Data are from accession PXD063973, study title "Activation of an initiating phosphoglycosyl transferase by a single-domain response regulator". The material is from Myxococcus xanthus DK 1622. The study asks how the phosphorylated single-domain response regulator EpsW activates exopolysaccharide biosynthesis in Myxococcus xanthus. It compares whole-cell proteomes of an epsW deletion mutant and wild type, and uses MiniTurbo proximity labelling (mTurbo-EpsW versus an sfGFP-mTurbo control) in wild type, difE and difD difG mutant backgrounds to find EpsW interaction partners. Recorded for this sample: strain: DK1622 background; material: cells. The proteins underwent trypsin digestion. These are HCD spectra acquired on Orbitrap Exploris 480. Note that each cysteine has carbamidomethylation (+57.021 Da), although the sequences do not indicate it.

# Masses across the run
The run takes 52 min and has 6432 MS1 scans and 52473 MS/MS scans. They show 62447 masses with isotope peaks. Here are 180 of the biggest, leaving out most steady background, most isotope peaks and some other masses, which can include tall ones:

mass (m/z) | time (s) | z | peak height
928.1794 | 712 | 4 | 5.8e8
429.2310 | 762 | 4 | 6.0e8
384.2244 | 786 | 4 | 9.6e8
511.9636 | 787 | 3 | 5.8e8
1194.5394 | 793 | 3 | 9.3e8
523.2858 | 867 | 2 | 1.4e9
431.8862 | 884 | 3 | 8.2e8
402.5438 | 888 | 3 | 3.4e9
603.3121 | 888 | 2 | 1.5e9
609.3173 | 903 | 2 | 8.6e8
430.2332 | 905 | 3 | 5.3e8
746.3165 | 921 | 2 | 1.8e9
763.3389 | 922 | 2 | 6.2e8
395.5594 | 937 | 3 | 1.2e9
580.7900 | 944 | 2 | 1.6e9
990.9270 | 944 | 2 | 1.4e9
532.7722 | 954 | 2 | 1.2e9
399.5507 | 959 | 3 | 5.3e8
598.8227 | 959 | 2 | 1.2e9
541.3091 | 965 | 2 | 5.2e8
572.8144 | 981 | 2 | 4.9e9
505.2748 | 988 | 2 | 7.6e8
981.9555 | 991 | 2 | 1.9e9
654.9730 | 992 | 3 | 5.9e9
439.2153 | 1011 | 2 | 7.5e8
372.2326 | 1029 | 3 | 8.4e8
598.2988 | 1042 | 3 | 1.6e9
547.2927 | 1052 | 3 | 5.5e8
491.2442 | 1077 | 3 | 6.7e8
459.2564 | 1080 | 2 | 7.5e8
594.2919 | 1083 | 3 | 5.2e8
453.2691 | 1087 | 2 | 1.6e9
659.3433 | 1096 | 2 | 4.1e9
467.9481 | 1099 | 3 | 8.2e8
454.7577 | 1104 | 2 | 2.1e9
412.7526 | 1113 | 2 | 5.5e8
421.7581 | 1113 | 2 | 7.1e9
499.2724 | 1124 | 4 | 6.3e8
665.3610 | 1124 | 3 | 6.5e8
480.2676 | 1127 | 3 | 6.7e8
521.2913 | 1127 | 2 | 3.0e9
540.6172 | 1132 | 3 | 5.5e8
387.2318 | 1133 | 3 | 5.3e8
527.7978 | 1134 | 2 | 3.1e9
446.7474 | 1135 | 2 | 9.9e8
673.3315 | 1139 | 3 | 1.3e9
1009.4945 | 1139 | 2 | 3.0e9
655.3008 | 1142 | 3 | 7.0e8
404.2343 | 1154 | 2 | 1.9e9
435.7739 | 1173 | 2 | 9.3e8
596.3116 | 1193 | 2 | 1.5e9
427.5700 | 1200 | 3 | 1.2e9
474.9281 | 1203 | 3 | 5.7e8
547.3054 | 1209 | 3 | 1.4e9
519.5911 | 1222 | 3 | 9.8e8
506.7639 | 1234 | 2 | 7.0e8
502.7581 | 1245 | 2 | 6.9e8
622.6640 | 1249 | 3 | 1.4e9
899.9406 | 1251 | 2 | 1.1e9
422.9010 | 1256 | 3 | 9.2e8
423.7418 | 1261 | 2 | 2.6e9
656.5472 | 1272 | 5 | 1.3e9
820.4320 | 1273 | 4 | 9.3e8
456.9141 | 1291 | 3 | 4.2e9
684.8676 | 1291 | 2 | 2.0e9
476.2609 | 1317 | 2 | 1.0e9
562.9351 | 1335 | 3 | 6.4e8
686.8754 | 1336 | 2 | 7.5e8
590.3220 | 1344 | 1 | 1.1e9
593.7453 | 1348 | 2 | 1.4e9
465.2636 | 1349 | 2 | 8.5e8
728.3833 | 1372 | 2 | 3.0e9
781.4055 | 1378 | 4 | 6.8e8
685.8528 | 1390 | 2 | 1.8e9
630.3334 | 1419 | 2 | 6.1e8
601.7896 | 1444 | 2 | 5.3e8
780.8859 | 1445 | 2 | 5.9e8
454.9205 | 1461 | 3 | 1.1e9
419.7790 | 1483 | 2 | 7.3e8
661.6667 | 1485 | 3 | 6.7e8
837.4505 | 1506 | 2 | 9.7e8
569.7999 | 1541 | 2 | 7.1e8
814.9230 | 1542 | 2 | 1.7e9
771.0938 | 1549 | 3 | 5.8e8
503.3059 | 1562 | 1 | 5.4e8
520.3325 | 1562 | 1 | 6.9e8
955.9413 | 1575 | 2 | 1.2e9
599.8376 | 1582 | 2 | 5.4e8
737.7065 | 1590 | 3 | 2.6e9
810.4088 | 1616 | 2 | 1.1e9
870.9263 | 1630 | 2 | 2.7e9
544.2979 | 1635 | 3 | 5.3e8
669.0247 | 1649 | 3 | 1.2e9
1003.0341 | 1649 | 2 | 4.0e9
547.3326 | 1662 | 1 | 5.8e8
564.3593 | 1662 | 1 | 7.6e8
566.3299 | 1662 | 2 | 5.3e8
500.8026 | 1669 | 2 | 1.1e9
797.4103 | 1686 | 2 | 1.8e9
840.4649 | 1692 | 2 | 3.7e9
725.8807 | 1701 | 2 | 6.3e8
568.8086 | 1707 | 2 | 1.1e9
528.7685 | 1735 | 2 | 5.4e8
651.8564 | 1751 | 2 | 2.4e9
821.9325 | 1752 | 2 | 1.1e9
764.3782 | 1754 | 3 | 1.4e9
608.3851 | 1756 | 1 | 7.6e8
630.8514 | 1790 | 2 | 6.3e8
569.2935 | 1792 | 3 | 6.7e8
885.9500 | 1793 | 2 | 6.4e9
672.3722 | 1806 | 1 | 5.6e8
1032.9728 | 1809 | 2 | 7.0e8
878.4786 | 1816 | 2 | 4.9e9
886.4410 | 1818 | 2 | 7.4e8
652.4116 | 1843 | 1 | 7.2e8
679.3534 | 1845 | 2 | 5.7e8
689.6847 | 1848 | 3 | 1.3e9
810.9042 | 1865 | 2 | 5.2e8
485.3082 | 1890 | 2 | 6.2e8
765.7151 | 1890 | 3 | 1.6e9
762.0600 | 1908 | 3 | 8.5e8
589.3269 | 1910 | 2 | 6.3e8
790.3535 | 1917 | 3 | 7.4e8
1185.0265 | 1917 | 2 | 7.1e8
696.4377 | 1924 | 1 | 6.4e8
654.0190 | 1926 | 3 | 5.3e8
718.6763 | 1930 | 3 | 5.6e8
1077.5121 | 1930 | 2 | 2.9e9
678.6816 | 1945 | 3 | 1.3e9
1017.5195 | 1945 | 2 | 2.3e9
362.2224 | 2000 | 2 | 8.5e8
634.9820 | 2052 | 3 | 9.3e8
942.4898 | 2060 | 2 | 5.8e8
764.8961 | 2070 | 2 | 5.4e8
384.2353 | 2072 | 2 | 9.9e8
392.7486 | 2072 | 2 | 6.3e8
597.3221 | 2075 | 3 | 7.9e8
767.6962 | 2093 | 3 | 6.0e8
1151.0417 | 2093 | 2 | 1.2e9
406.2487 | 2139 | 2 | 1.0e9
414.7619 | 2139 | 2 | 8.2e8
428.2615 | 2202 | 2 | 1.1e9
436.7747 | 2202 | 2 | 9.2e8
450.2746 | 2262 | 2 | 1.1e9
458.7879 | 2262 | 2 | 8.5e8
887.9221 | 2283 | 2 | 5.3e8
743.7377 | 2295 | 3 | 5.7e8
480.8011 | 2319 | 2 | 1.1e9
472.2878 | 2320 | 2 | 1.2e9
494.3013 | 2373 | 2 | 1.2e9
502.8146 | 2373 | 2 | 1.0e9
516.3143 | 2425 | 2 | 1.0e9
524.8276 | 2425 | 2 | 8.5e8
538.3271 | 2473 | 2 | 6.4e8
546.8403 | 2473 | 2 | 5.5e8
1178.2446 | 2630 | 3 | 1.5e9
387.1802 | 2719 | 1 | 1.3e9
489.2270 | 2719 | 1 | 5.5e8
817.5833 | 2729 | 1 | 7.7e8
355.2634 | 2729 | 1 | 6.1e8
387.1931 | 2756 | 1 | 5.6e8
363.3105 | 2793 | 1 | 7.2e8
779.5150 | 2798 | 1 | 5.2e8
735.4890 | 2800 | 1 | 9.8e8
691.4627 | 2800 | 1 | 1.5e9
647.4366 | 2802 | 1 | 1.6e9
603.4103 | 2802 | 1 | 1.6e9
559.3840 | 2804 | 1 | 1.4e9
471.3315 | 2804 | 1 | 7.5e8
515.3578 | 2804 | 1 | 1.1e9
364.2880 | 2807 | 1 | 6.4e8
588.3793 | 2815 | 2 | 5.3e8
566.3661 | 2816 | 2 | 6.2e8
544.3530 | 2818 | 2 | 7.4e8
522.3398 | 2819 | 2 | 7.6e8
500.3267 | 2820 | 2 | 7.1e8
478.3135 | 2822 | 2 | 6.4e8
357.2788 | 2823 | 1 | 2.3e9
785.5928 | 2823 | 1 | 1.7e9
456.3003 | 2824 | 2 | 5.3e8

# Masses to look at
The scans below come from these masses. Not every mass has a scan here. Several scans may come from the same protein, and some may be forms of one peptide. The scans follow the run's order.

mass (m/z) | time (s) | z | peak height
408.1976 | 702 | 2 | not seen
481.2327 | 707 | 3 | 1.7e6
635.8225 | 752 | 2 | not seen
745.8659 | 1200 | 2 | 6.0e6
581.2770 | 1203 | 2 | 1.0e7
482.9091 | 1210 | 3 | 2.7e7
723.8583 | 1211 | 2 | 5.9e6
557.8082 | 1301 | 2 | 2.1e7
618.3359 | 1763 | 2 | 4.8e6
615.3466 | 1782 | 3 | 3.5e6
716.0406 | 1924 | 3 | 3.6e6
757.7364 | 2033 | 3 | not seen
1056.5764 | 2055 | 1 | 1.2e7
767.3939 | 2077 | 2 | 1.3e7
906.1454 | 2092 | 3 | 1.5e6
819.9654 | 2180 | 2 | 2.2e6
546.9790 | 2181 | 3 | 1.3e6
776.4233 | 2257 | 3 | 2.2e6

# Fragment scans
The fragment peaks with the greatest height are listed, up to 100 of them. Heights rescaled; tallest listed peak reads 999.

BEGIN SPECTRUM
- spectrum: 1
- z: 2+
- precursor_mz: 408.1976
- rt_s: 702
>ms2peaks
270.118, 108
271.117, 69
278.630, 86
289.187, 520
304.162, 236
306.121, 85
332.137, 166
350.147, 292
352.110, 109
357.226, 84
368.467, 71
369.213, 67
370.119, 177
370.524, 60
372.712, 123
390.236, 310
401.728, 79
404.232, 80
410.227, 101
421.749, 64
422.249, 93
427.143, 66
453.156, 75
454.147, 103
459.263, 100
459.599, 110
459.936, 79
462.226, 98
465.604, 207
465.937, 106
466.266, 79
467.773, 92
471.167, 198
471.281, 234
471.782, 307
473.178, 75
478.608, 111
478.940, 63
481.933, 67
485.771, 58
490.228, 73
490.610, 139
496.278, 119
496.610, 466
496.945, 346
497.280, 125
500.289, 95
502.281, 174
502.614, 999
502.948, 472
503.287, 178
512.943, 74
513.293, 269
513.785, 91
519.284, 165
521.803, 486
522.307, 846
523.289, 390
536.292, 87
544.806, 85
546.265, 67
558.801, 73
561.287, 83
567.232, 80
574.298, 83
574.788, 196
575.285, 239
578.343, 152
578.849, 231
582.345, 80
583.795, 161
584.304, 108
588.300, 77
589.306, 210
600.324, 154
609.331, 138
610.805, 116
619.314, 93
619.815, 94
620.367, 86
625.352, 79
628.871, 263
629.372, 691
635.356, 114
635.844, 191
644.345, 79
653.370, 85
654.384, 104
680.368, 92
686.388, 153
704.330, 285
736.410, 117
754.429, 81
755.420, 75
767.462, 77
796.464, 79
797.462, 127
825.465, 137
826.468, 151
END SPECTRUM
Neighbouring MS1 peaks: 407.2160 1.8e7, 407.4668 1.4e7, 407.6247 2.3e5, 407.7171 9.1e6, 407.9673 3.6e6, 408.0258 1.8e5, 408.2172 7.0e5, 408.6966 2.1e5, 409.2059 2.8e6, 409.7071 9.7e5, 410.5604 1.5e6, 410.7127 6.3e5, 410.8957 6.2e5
First choice: no reliable match

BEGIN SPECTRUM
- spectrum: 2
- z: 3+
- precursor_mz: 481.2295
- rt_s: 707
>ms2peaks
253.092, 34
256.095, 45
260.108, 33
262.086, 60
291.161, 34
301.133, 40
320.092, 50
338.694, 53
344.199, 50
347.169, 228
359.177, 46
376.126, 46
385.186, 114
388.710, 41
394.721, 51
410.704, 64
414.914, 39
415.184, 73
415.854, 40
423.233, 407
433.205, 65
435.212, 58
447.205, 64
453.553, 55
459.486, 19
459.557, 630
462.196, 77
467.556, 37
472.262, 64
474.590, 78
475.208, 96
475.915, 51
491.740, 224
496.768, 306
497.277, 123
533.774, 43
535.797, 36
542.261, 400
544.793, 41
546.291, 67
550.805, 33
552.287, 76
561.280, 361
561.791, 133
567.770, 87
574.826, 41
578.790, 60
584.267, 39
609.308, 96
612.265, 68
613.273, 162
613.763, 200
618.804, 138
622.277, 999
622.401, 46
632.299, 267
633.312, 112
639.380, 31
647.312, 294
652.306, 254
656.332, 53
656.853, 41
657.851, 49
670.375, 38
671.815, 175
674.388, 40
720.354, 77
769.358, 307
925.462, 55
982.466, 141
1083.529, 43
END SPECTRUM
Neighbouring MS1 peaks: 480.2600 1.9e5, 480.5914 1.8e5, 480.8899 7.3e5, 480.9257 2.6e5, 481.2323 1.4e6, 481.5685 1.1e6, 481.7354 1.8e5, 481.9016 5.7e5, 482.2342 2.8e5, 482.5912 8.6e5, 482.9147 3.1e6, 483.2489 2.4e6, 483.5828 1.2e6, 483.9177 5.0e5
First choice: VVCTGGVHAVDGDR, probability 0.90
Source protein: Organic solvent tolerance-like N-terminal domain-containing protein (MXAN_1059, Q1DDF3)
Identified fragments:
347.169 y3
462.196 y4
632.299 y6
769.358 y7
385.186 y7++
925.462 y9
982.466 y10
491.740 y10++
1083.529 y11
542.261 y11++
622.277 y12++
671.815 y13++
359.177 b3
613.273 y12-H2O++
613.763 y12-NH3++
567.770 b12-H2O++
260.108 VC internal
262.086 CT internal

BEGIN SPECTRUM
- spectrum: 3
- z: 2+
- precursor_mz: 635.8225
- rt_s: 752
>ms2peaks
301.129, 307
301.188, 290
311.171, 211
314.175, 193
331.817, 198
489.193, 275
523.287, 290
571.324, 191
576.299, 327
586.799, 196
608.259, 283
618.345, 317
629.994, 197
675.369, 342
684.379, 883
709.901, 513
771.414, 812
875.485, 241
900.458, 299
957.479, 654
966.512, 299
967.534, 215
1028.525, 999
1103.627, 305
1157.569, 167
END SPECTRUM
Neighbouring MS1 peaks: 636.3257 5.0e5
First choice: LEAGESPAQAAAR, probability 0.99
Source protein: Octanoyltransferase (lipB, Q9X6X4)
Identified fragments:
684.379 y7
771.414 y8
900.458 y9
957.479 y10
1028.525 y11
1157.569 y12
314.175 b3

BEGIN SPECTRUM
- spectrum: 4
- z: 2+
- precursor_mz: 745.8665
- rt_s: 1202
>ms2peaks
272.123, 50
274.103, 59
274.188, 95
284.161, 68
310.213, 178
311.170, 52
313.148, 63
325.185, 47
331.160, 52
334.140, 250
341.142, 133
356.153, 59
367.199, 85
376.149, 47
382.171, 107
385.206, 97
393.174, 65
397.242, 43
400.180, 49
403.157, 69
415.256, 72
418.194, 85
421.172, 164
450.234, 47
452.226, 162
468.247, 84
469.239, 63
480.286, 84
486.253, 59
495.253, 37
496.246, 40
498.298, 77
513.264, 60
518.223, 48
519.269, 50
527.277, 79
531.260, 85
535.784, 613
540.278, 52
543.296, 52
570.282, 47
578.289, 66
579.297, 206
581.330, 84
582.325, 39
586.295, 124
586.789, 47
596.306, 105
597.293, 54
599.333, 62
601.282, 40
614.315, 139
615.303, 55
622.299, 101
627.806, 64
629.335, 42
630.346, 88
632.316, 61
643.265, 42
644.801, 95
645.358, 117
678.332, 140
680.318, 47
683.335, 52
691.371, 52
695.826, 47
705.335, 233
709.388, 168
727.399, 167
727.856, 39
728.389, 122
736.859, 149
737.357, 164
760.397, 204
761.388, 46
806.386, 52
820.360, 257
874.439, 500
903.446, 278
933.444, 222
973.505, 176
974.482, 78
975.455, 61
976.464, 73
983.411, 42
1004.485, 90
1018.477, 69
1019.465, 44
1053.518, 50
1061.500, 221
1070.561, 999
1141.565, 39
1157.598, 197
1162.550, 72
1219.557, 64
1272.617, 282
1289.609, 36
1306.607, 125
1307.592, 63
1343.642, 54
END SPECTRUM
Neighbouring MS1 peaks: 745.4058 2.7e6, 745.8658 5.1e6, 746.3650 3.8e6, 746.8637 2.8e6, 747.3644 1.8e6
First choice: FADSPVNDNSGLVR, probability 0.99
Source protein: Uncharacterized protein (MXAN_5266, Q1D1Q5)
Identified fragments:
274.188 y2
760.397 y7
874.439 y8
973.505 y9
1070.561 y10
535.784 y10++
1157.598 y11
579.297 y11++
1272.617 y12
1343.642 y13
334.140 b3
421.172 b4
518.223 b5
527.277 y10-NH3++
627.806 y12-H2O++
403.157 b4-H2O
393.174 a4
736.859 parent-H2O++
737.357 parent-NH3++
274.103 ADS internal
284.161 SPV internal
311.170 PVN internal

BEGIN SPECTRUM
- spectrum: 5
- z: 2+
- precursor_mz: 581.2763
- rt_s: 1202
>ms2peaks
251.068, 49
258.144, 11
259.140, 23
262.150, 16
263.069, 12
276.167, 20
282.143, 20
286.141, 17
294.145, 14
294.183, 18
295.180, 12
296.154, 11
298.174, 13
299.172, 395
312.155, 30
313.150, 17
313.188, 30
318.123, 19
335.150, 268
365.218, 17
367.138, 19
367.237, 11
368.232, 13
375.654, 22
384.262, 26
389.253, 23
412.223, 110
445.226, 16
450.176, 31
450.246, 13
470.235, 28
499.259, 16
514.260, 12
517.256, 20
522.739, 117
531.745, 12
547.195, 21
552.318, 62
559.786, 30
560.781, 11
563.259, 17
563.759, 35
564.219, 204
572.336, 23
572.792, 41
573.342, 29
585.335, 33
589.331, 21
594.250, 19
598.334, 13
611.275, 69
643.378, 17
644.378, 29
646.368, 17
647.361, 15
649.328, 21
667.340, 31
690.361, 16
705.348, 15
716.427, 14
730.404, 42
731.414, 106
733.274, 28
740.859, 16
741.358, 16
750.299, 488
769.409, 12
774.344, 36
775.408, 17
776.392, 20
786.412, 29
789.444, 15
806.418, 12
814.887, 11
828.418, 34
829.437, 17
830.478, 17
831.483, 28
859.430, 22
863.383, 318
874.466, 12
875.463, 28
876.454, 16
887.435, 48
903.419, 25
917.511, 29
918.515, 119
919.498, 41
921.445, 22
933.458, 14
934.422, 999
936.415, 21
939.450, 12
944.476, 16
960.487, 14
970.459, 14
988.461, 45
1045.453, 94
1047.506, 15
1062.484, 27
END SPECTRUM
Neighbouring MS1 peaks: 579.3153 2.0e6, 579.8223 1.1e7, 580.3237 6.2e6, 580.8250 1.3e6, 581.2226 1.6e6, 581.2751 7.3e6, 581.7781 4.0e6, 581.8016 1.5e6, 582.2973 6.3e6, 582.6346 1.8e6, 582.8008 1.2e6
First choice: VQALWNDCR, probability 0.99
Source protein: Glutathione S-transferase domain protein (MXAN_0874, Q1DDY8)
Identified fragments:
335.150 y2
450.176 y3
564.219 y4
750.299 y5
375.654 y5++
863.383 y6
934.422 y7
1062.484 y8
531.745 y8++
299.172 b3
598.334 b5
318.123 y2-NH3
547.195 y4-NH3
733.274 y5-NH3
367.138 y5-NH3++
1045.453 y8-NH3
522.739 y8-H2O++
282.143 b3-NH3
313.188 QAL internal

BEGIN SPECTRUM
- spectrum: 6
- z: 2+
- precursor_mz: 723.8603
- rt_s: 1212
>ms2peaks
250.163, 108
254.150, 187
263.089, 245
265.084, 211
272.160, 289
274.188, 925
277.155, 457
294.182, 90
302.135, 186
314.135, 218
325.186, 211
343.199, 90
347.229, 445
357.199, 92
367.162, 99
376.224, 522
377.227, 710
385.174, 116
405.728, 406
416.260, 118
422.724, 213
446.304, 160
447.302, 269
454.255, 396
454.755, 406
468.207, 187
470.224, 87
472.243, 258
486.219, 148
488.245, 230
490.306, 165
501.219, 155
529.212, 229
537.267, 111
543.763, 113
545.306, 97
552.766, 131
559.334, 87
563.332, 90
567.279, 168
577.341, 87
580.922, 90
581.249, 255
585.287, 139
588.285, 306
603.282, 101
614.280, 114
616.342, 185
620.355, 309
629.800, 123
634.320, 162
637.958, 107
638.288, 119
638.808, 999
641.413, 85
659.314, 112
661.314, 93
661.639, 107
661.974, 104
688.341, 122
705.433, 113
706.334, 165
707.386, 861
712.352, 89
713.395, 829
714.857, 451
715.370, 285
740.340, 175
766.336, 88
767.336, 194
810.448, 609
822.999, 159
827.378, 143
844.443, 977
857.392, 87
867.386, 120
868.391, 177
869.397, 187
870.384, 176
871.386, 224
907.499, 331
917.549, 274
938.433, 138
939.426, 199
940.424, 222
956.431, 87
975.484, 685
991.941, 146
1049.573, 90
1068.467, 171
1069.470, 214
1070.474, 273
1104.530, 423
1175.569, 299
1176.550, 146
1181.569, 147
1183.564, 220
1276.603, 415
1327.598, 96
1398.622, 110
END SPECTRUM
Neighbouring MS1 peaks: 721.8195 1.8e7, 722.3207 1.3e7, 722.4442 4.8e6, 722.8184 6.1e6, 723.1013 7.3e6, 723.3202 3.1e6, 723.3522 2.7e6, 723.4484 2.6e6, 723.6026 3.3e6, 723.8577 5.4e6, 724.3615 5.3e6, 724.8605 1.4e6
First choice: AVTAEMHSGFGALR, probability 0.99
Source protein: Glutathione S-transferase domain protein (MXAN_0874, Q1DDY8)
Identified fragments:
416.260 y4
563.332 y5
620.355 y6
707.386 y7
844.443 y8
422.724 y8++
975.484 y9
488.245 y9++
1104.530 y10
552.766 y10++
1175.569 y11
588.285 y11++
1276.603 y12
638.808 y12++
688.341 y13++
272.160 b3
343.199 b4
472.243 b5
603.282 b6
740.340 b7
827.378 b8
543.763 y10-H2O++
629.800 y12-H2O++
254.150 b3-H2O
325.186 b4-H2O
1070.474 b11-H2O
714.857 parent-H2O++
302.135 TAE internal
Probably mixed in: PDTATVSSESEFSGHAHVAAPPPAGVDVR (4+), giving y2 274.188, b3 314.135, b4 385.174, b5 486.219, y5 545.306, b6 585.287, y6 616.342, y7 713.395, y8 810.448, y9 907.499, y11 1049.573

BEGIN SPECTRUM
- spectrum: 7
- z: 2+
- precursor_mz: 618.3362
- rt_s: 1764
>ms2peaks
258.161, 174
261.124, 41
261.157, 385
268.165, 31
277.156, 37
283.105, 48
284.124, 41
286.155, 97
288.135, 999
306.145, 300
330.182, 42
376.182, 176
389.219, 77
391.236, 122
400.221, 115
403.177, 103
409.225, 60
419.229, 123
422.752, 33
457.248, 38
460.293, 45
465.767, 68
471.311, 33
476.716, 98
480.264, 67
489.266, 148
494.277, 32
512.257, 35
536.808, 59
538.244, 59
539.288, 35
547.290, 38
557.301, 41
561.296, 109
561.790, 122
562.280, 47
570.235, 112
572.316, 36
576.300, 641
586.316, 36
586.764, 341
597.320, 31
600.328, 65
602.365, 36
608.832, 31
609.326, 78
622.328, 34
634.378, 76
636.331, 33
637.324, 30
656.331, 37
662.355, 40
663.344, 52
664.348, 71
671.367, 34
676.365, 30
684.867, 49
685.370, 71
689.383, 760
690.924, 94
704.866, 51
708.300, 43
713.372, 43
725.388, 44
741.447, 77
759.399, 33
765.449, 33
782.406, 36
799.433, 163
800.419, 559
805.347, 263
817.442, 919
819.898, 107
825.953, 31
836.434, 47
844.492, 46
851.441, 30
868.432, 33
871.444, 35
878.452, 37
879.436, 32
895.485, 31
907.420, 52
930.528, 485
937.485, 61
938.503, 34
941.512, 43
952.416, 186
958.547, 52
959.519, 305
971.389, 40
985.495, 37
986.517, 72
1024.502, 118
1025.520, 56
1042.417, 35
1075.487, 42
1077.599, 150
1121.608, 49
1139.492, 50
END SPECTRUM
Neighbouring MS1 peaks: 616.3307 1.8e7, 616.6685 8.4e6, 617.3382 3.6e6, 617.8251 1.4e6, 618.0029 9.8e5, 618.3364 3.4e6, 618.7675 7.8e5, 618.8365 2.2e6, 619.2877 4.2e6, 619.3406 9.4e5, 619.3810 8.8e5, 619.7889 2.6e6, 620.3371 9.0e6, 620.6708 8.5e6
First choice: ASFIQLSLDGGK, probability 0.99
Source protein: Uncharacterized protein (MXAN_5266, Q1D1Q5)
Identified fragments:
261.157 y3
376.182 y4
489.266 y5
576.300 y6
689.383 y7
817.442 y8
409.225 y8++
930.528 y9
465.767 y9++
1077.599 y10
306.145 b3
419.229 b4
547.290 b5
671.367 y7-H2O
799.433 y8-H2O
800.419 y8-NH3
400.221 y8-H2O++
288.135 b3-H2O
391.236 a4
609.326 parent-H2O++
389.219 FIQ internal

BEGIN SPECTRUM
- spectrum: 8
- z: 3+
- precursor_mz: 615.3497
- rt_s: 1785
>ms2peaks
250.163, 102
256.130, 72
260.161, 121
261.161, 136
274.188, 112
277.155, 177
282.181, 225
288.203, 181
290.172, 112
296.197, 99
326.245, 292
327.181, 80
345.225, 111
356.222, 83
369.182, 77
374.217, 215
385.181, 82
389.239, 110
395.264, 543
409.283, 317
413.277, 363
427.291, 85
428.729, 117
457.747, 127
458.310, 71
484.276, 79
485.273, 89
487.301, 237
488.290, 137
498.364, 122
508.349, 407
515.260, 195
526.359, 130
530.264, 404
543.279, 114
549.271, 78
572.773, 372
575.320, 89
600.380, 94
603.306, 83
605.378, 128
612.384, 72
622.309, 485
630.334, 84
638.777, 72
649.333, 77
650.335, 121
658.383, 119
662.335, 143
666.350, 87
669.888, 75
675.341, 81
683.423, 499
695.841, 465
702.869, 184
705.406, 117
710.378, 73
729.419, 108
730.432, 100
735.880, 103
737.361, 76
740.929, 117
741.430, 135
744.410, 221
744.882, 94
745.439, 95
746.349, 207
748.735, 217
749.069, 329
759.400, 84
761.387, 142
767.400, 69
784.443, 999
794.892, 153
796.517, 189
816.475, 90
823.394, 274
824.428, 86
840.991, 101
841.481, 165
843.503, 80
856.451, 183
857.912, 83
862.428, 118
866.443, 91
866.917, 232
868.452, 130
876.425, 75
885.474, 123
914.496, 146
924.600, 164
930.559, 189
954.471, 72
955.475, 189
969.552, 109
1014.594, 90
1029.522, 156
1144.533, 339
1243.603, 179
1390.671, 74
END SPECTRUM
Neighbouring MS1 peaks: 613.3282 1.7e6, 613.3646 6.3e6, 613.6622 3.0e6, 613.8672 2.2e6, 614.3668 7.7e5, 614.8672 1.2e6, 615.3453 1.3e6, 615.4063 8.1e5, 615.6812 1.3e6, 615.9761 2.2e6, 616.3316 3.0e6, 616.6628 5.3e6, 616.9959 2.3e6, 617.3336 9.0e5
First choice: YLSAADEAVKIPLGLGAR, probability 0.99
Source protein: DAC domain-containing protein (MXAN_3199, Q1D7H3)
Identified fragments:
683.423 y7
796.517 y8
924.600 y9
612.384 y12++
669.888 y13++
705.406 y14++
740.929 y15++
784.443 y16++
840.991 y17++
277.155 b2
741.430 y15++ iso1

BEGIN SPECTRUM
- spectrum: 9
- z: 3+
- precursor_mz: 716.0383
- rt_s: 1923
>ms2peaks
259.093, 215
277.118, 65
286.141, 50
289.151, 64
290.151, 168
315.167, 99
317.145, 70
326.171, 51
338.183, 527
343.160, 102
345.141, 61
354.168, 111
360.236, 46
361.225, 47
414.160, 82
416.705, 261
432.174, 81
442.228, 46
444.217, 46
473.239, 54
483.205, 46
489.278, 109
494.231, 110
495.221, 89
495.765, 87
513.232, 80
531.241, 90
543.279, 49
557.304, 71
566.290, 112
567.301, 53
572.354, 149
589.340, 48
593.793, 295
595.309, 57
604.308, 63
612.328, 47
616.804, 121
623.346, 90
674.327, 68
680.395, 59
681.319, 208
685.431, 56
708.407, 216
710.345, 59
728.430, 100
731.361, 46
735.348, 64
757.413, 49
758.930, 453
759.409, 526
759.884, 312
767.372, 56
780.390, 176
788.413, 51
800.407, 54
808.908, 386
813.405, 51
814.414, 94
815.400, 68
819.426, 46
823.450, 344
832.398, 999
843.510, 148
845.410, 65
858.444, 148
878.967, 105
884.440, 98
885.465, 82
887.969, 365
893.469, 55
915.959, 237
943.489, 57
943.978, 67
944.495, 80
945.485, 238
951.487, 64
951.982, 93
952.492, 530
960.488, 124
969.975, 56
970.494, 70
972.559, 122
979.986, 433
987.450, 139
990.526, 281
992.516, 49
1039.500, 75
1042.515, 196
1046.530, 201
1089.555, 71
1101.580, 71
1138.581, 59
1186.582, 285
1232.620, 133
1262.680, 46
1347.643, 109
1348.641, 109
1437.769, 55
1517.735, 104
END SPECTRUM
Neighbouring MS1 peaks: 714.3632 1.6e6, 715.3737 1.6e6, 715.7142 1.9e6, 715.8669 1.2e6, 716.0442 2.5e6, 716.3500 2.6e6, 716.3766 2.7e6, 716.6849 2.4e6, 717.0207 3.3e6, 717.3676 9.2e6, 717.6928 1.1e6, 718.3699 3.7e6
First choice: ELEEETGLRVPLVDLDYR, probability 0.99
Source protein: Octanoyltransferase (lipB, Q9X6X4)
Identified fragments:
338.183 y2
566.290 y4
681.319 y5
780.390 y6
893.469 y7
990.526 y8
495.765 y8++
623.346 y10++
708.407 y12++
758.930 y13++
823.450 y14++
887.969 y15++
952.492 y16++
878.967 y15-H2O++
943.489 y16-H2O++
943.978 y16-NH3++
354.168 b3-H2O
483.205 b4-H2O
1039.500 b9-H2O
1138.581 b10-H2O

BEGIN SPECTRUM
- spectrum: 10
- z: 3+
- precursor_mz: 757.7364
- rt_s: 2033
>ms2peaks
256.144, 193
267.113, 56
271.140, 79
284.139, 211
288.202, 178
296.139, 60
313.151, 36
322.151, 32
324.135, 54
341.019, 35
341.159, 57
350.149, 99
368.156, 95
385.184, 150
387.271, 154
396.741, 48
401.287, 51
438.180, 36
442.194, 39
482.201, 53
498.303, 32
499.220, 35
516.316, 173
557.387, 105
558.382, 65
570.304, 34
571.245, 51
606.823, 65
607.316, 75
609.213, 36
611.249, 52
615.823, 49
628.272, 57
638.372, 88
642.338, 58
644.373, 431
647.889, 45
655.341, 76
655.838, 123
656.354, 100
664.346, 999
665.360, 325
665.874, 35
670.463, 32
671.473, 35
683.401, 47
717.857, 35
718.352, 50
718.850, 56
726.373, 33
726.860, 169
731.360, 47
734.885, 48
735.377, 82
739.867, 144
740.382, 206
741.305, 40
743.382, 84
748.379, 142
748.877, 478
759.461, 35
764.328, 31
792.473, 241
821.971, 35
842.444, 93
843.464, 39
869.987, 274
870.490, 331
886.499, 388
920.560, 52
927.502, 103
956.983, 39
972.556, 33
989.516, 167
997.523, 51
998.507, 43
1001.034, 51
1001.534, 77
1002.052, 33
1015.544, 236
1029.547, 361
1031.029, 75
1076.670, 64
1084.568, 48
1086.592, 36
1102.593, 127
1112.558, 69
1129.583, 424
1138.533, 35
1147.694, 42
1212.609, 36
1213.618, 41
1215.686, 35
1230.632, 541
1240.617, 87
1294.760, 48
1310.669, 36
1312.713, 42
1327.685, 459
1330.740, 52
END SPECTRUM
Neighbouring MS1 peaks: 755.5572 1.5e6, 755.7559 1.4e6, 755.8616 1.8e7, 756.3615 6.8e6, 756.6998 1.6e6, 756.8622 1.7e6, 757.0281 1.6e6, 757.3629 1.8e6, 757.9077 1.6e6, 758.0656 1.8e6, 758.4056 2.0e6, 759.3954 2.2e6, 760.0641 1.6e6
First choice: NVGFDPEFAFAGVKPPAAAPLR, probability 0.90
Source protein: Uncharacterized protein (MXAN_5266, Q1D1Q5)
Identified fragments:
288.202 y2
792.473 y8
396.741 y8++
920.560 y9
1076.670 y11
1147.694 y12
1294.760 y13
647.889 y13++
683.401 y14++
869.987 y17++
927.502 y18++
1001.034 y19++
1029.547 y20++
271.140 b3
731.360 b14-H2O++
870.490 y17++ iso1
1001.534 y19++ iso1

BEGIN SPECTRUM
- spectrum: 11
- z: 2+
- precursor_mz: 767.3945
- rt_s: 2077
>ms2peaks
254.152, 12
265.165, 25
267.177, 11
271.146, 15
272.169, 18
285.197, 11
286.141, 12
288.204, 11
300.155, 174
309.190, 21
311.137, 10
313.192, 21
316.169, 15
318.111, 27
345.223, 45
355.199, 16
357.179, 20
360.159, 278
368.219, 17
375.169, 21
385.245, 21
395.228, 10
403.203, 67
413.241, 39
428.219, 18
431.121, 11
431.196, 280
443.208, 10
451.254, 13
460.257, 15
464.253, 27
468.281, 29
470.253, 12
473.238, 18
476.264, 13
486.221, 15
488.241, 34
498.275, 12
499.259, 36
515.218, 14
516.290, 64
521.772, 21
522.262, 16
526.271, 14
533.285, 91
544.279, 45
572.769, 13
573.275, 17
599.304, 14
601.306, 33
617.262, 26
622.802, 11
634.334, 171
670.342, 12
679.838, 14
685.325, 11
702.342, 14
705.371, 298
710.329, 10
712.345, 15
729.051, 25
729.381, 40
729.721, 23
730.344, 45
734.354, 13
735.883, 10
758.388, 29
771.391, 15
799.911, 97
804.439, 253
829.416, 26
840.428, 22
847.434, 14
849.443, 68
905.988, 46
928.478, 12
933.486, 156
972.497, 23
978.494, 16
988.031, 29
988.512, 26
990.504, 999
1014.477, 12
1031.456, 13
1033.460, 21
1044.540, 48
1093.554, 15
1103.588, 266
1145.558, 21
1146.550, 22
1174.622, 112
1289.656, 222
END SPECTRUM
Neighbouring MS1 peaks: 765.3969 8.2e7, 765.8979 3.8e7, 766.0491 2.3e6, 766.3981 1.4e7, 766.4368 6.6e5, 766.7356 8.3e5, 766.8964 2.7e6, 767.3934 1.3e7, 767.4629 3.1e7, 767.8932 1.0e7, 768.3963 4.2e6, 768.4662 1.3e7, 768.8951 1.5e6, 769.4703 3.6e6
First choice: unassigned

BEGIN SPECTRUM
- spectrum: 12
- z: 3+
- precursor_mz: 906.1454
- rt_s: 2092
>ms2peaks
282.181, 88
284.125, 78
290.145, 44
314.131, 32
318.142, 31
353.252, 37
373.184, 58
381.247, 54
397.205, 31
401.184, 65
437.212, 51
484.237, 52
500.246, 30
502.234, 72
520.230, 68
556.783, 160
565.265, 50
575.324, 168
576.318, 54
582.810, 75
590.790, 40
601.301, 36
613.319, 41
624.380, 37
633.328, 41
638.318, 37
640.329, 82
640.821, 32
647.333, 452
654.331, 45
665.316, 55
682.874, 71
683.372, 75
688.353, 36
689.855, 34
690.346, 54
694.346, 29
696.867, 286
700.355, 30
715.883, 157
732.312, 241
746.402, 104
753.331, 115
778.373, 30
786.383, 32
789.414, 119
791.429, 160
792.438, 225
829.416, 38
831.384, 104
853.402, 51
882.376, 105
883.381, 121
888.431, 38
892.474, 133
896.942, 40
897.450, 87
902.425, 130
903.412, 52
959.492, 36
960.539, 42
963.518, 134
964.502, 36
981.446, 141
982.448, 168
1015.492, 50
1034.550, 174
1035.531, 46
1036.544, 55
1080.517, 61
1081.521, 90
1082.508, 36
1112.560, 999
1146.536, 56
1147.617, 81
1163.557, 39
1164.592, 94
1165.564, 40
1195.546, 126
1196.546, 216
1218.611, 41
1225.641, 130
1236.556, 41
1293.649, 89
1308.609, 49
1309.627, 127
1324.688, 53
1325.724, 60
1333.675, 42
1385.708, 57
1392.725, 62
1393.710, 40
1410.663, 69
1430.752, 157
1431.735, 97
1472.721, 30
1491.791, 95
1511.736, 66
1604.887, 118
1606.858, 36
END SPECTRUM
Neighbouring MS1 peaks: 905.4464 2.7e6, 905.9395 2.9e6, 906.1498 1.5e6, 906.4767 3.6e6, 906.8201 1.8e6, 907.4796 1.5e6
First choice: LALAHTGQPFQEVVIPLAVPDTEDR, probability 0.99
Source protein: Glutathione S-transferase domain protein (MXAN_0874, Q1DDY8)
Identified fragments:
290.145 y2
520.230 y4
732.312 y6
831.384 y7
902.425 y8
1015.492 y9
1112.560 y10
556.783 y10++
1225.641 y11
613.319 y11++
1324.688 y12
792.438 b8
1036.544 b10
582.810 b11++
1293.649 b12
647.333 b12++
1392.725 b13
696.867 b13++
1491.791 b14
746.402 b14++
1604.887 b15
401.184 y3-H2O
502.234 y4-H2O
638.318 b12-H2O++
688.353 b13-NH3++
282.181 PLA internal
373.184 QPF internal
381.247 PLAV internal
601.301 PFQEV internal

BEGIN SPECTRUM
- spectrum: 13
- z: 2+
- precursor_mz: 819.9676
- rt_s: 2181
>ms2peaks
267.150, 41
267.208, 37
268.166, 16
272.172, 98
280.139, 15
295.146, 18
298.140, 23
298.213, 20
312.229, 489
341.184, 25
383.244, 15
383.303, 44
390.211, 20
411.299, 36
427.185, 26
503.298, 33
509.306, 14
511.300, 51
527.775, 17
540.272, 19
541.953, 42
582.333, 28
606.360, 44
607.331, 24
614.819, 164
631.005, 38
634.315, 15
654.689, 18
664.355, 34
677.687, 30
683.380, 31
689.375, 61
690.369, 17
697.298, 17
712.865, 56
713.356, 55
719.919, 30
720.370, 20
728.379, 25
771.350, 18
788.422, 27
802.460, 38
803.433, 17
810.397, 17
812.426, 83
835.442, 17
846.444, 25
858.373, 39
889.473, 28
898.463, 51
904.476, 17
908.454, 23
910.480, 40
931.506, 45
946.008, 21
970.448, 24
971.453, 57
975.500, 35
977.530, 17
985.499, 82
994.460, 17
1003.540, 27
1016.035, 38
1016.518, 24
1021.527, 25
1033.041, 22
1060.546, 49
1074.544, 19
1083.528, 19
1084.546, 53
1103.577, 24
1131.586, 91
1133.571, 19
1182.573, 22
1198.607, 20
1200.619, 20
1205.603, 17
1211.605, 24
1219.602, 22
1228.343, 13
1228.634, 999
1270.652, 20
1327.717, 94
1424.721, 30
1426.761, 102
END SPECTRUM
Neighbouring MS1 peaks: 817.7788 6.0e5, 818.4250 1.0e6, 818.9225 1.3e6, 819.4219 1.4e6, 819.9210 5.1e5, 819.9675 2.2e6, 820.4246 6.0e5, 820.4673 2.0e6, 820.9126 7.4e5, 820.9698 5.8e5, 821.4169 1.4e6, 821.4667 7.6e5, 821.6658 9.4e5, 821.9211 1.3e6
First choice: IVVVPAEELWLNTR, probability 0.99
Source protein: Uncharacterized protein (MXAN_5266, Q1D1Q5)
Identified fragments:
390.211 y3
503.298 y4
689.375 y5
802.460 y6
931.506 y7
1060.546 y8
1131.586 y9
1228.634 y10
614.819 y10++
1327.717 y11
664.355 y11++
1426.761 y12
312.229 b3
411.299 b4
1211.605 y10-NH3
383.303 a4
268.166 VPA internal
298.140 PAE internal
298.213 VVV internal
427.185 PAEE internal
540.272 PAEEL internal

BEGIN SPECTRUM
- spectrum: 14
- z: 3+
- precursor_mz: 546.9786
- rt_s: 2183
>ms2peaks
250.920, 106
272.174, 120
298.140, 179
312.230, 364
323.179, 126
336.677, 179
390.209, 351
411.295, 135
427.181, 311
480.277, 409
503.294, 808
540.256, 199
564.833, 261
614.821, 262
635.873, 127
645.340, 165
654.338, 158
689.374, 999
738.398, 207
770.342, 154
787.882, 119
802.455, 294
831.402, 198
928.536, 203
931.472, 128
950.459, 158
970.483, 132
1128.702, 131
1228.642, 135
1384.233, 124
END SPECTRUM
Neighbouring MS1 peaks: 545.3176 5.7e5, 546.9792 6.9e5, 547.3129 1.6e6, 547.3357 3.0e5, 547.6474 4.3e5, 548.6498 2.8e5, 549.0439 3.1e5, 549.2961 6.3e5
Same neutral mass as scan 13, at another charge and at about the same time. The peaks in common include that scan's b3, b4, y3, y4, y5, y6, y10 and y10++.
First choice: IVVVPAEELWLNTR, probability 0.90
Source protein: Uncharacterized protein (MXAN_5266, Q1D1Q5)
Identified fragments:
390.209 y3
503.294 y4
689.374 y5
802.455 y6
1228.642 y10
614.821 y10++
312.230 b3
411.295 b4
336.677 y5-NH3++
298.140 PAE internal
427.181 PAEE internal

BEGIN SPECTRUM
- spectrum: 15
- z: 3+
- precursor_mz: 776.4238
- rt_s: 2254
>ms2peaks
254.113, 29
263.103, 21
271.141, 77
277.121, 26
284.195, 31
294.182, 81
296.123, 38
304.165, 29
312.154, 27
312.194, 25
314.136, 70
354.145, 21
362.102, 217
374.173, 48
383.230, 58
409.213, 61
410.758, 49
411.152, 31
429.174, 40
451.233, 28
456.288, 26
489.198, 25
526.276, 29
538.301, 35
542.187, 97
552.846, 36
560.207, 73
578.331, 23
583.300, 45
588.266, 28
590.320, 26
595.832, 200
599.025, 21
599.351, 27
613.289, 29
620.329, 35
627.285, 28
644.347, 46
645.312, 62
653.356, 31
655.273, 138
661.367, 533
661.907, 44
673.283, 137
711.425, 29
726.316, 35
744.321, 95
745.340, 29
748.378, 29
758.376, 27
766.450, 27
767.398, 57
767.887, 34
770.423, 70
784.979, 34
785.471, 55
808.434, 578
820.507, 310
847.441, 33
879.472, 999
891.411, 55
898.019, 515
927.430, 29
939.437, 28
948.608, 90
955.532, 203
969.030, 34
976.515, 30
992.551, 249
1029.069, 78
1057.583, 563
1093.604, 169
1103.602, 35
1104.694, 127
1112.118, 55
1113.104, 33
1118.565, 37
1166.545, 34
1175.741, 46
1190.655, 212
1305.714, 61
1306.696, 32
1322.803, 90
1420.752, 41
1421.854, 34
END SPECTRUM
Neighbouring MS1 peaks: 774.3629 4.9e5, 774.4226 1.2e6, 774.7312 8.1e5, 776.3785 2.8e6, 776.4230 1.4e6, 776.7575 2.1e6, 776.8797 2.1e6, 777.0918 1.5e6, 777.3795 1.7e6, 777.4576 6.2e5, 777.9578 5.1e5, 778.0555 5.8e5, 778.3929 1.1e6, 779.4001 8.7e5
First choice: NVGFDPEFVFAGVKPPAVAPLR, probability 0.99
Source protein: Uncharacterized protein (MXAN_5266, Q1D1Q5)
Identified fragments:
456.288 y4
820.507 y8
410.758 y8++
948.608 y9
1104.694 y11
552.846 y11++
1175.741 y12
1322.803 y13
661.907 y13++
1421.854 y14
784.979 y15++
898.019 y17++
955.532 y18++
1029.069 y19++
1057.583 y20++
271.141 b3
254.113 b3-NH3
770.423 parent-H2O+++
374.173 PEF internal
489.198 FDPE internal
Probably mixed in: MDDPTIAFPLFER (2+), giving y2 304.165, b3 362.102, y3 451.233, b5 560.207, y5 661.367, y6 808.434, y7 879.472, y9 1093.604, y10 1190.655

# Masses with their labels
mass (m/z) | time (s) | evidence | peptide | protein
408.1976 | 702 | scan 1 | unknown | -
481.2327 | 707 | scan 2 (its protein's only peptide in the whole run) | VVCTGGVHAVDGDR | Organic solvent tolerance-like N-terminal domain-containing protein (Q1DDF3) (rests on one peptide)
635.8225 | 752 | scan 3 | LEAGESPAQAAAR | lipB
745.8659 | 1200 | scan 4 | FADSPVNDNSGLVR | Uncharacterized protein (Q1D1Q5)
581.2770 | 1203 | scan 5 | VQALWNDCR | Glutathione S-transferase domain protein (Q1DDY8)
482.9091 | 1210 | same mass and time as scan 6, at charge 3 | AVTAEMHSGFGALR | Glutathione S-transferase domain protein (Q1DDY8)
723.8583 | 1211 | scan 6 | AVTAEMHSGFGALR | Glutathione S-transferase domain protein (Q1DDY8)
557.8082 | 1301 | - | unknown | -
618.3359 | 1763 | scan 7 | ASFIQLSLDGGK | Uncharacterized protein (Q1D1Q5)
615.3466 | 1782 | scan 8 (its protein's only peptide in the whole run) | YLSAADEAVKIPLGLGAR | DAC domain-containing protein (Q1D7H3) (rests on one peptide)
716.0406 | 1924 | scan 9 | ELEEETGLRVPLVDLDYR | lipB
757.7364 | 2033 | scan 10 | NVGFDPEFAFAGVKPPAAAPLR | Uncharacterized protein (Q1D1Q5)
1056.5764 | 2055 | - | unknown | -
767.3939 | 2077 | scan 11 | unknown | -
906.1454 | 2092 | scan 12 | LALAHTGQPFQEVVIPLAVPDTEDR | Glutathione S-transferase domain protein (Q1DDY8)
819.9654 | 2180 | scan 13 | IVVVPAEELWLNTR | Uncharacterized protein (Q1D1Q5)
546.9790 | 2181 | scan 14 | IVVVPAEELWLNTR | Uncharacterized protein (Q1D1Q5)
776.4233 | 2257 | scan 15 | NVGFDPEFVFAGVKPPAVAPLR | Uncharacterized protein (Q1D1Q5)

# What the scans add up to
- Scans 3 and 9: 2 peptides of Octanoyltransferase (lipB, Q9X6X4). These scans cover residues 263-293 of its 357 residues.
- Scans 4, 7, 10, 13, 14 and 15: 5 peptides of Uncharacterized protein (MXAN_5266, Q1D1Q5). These scans cover residues 125-158, 205-218, 274-295 and 340-353 of its 360 residues.
- Scans 5, 6 and 12: 3 peptides of Glutathione S-transferase domain protein (MXAN_0874, Q1DDY8). These scans cover residues 22-46, 98-111 and 138-146 of its 215 residues.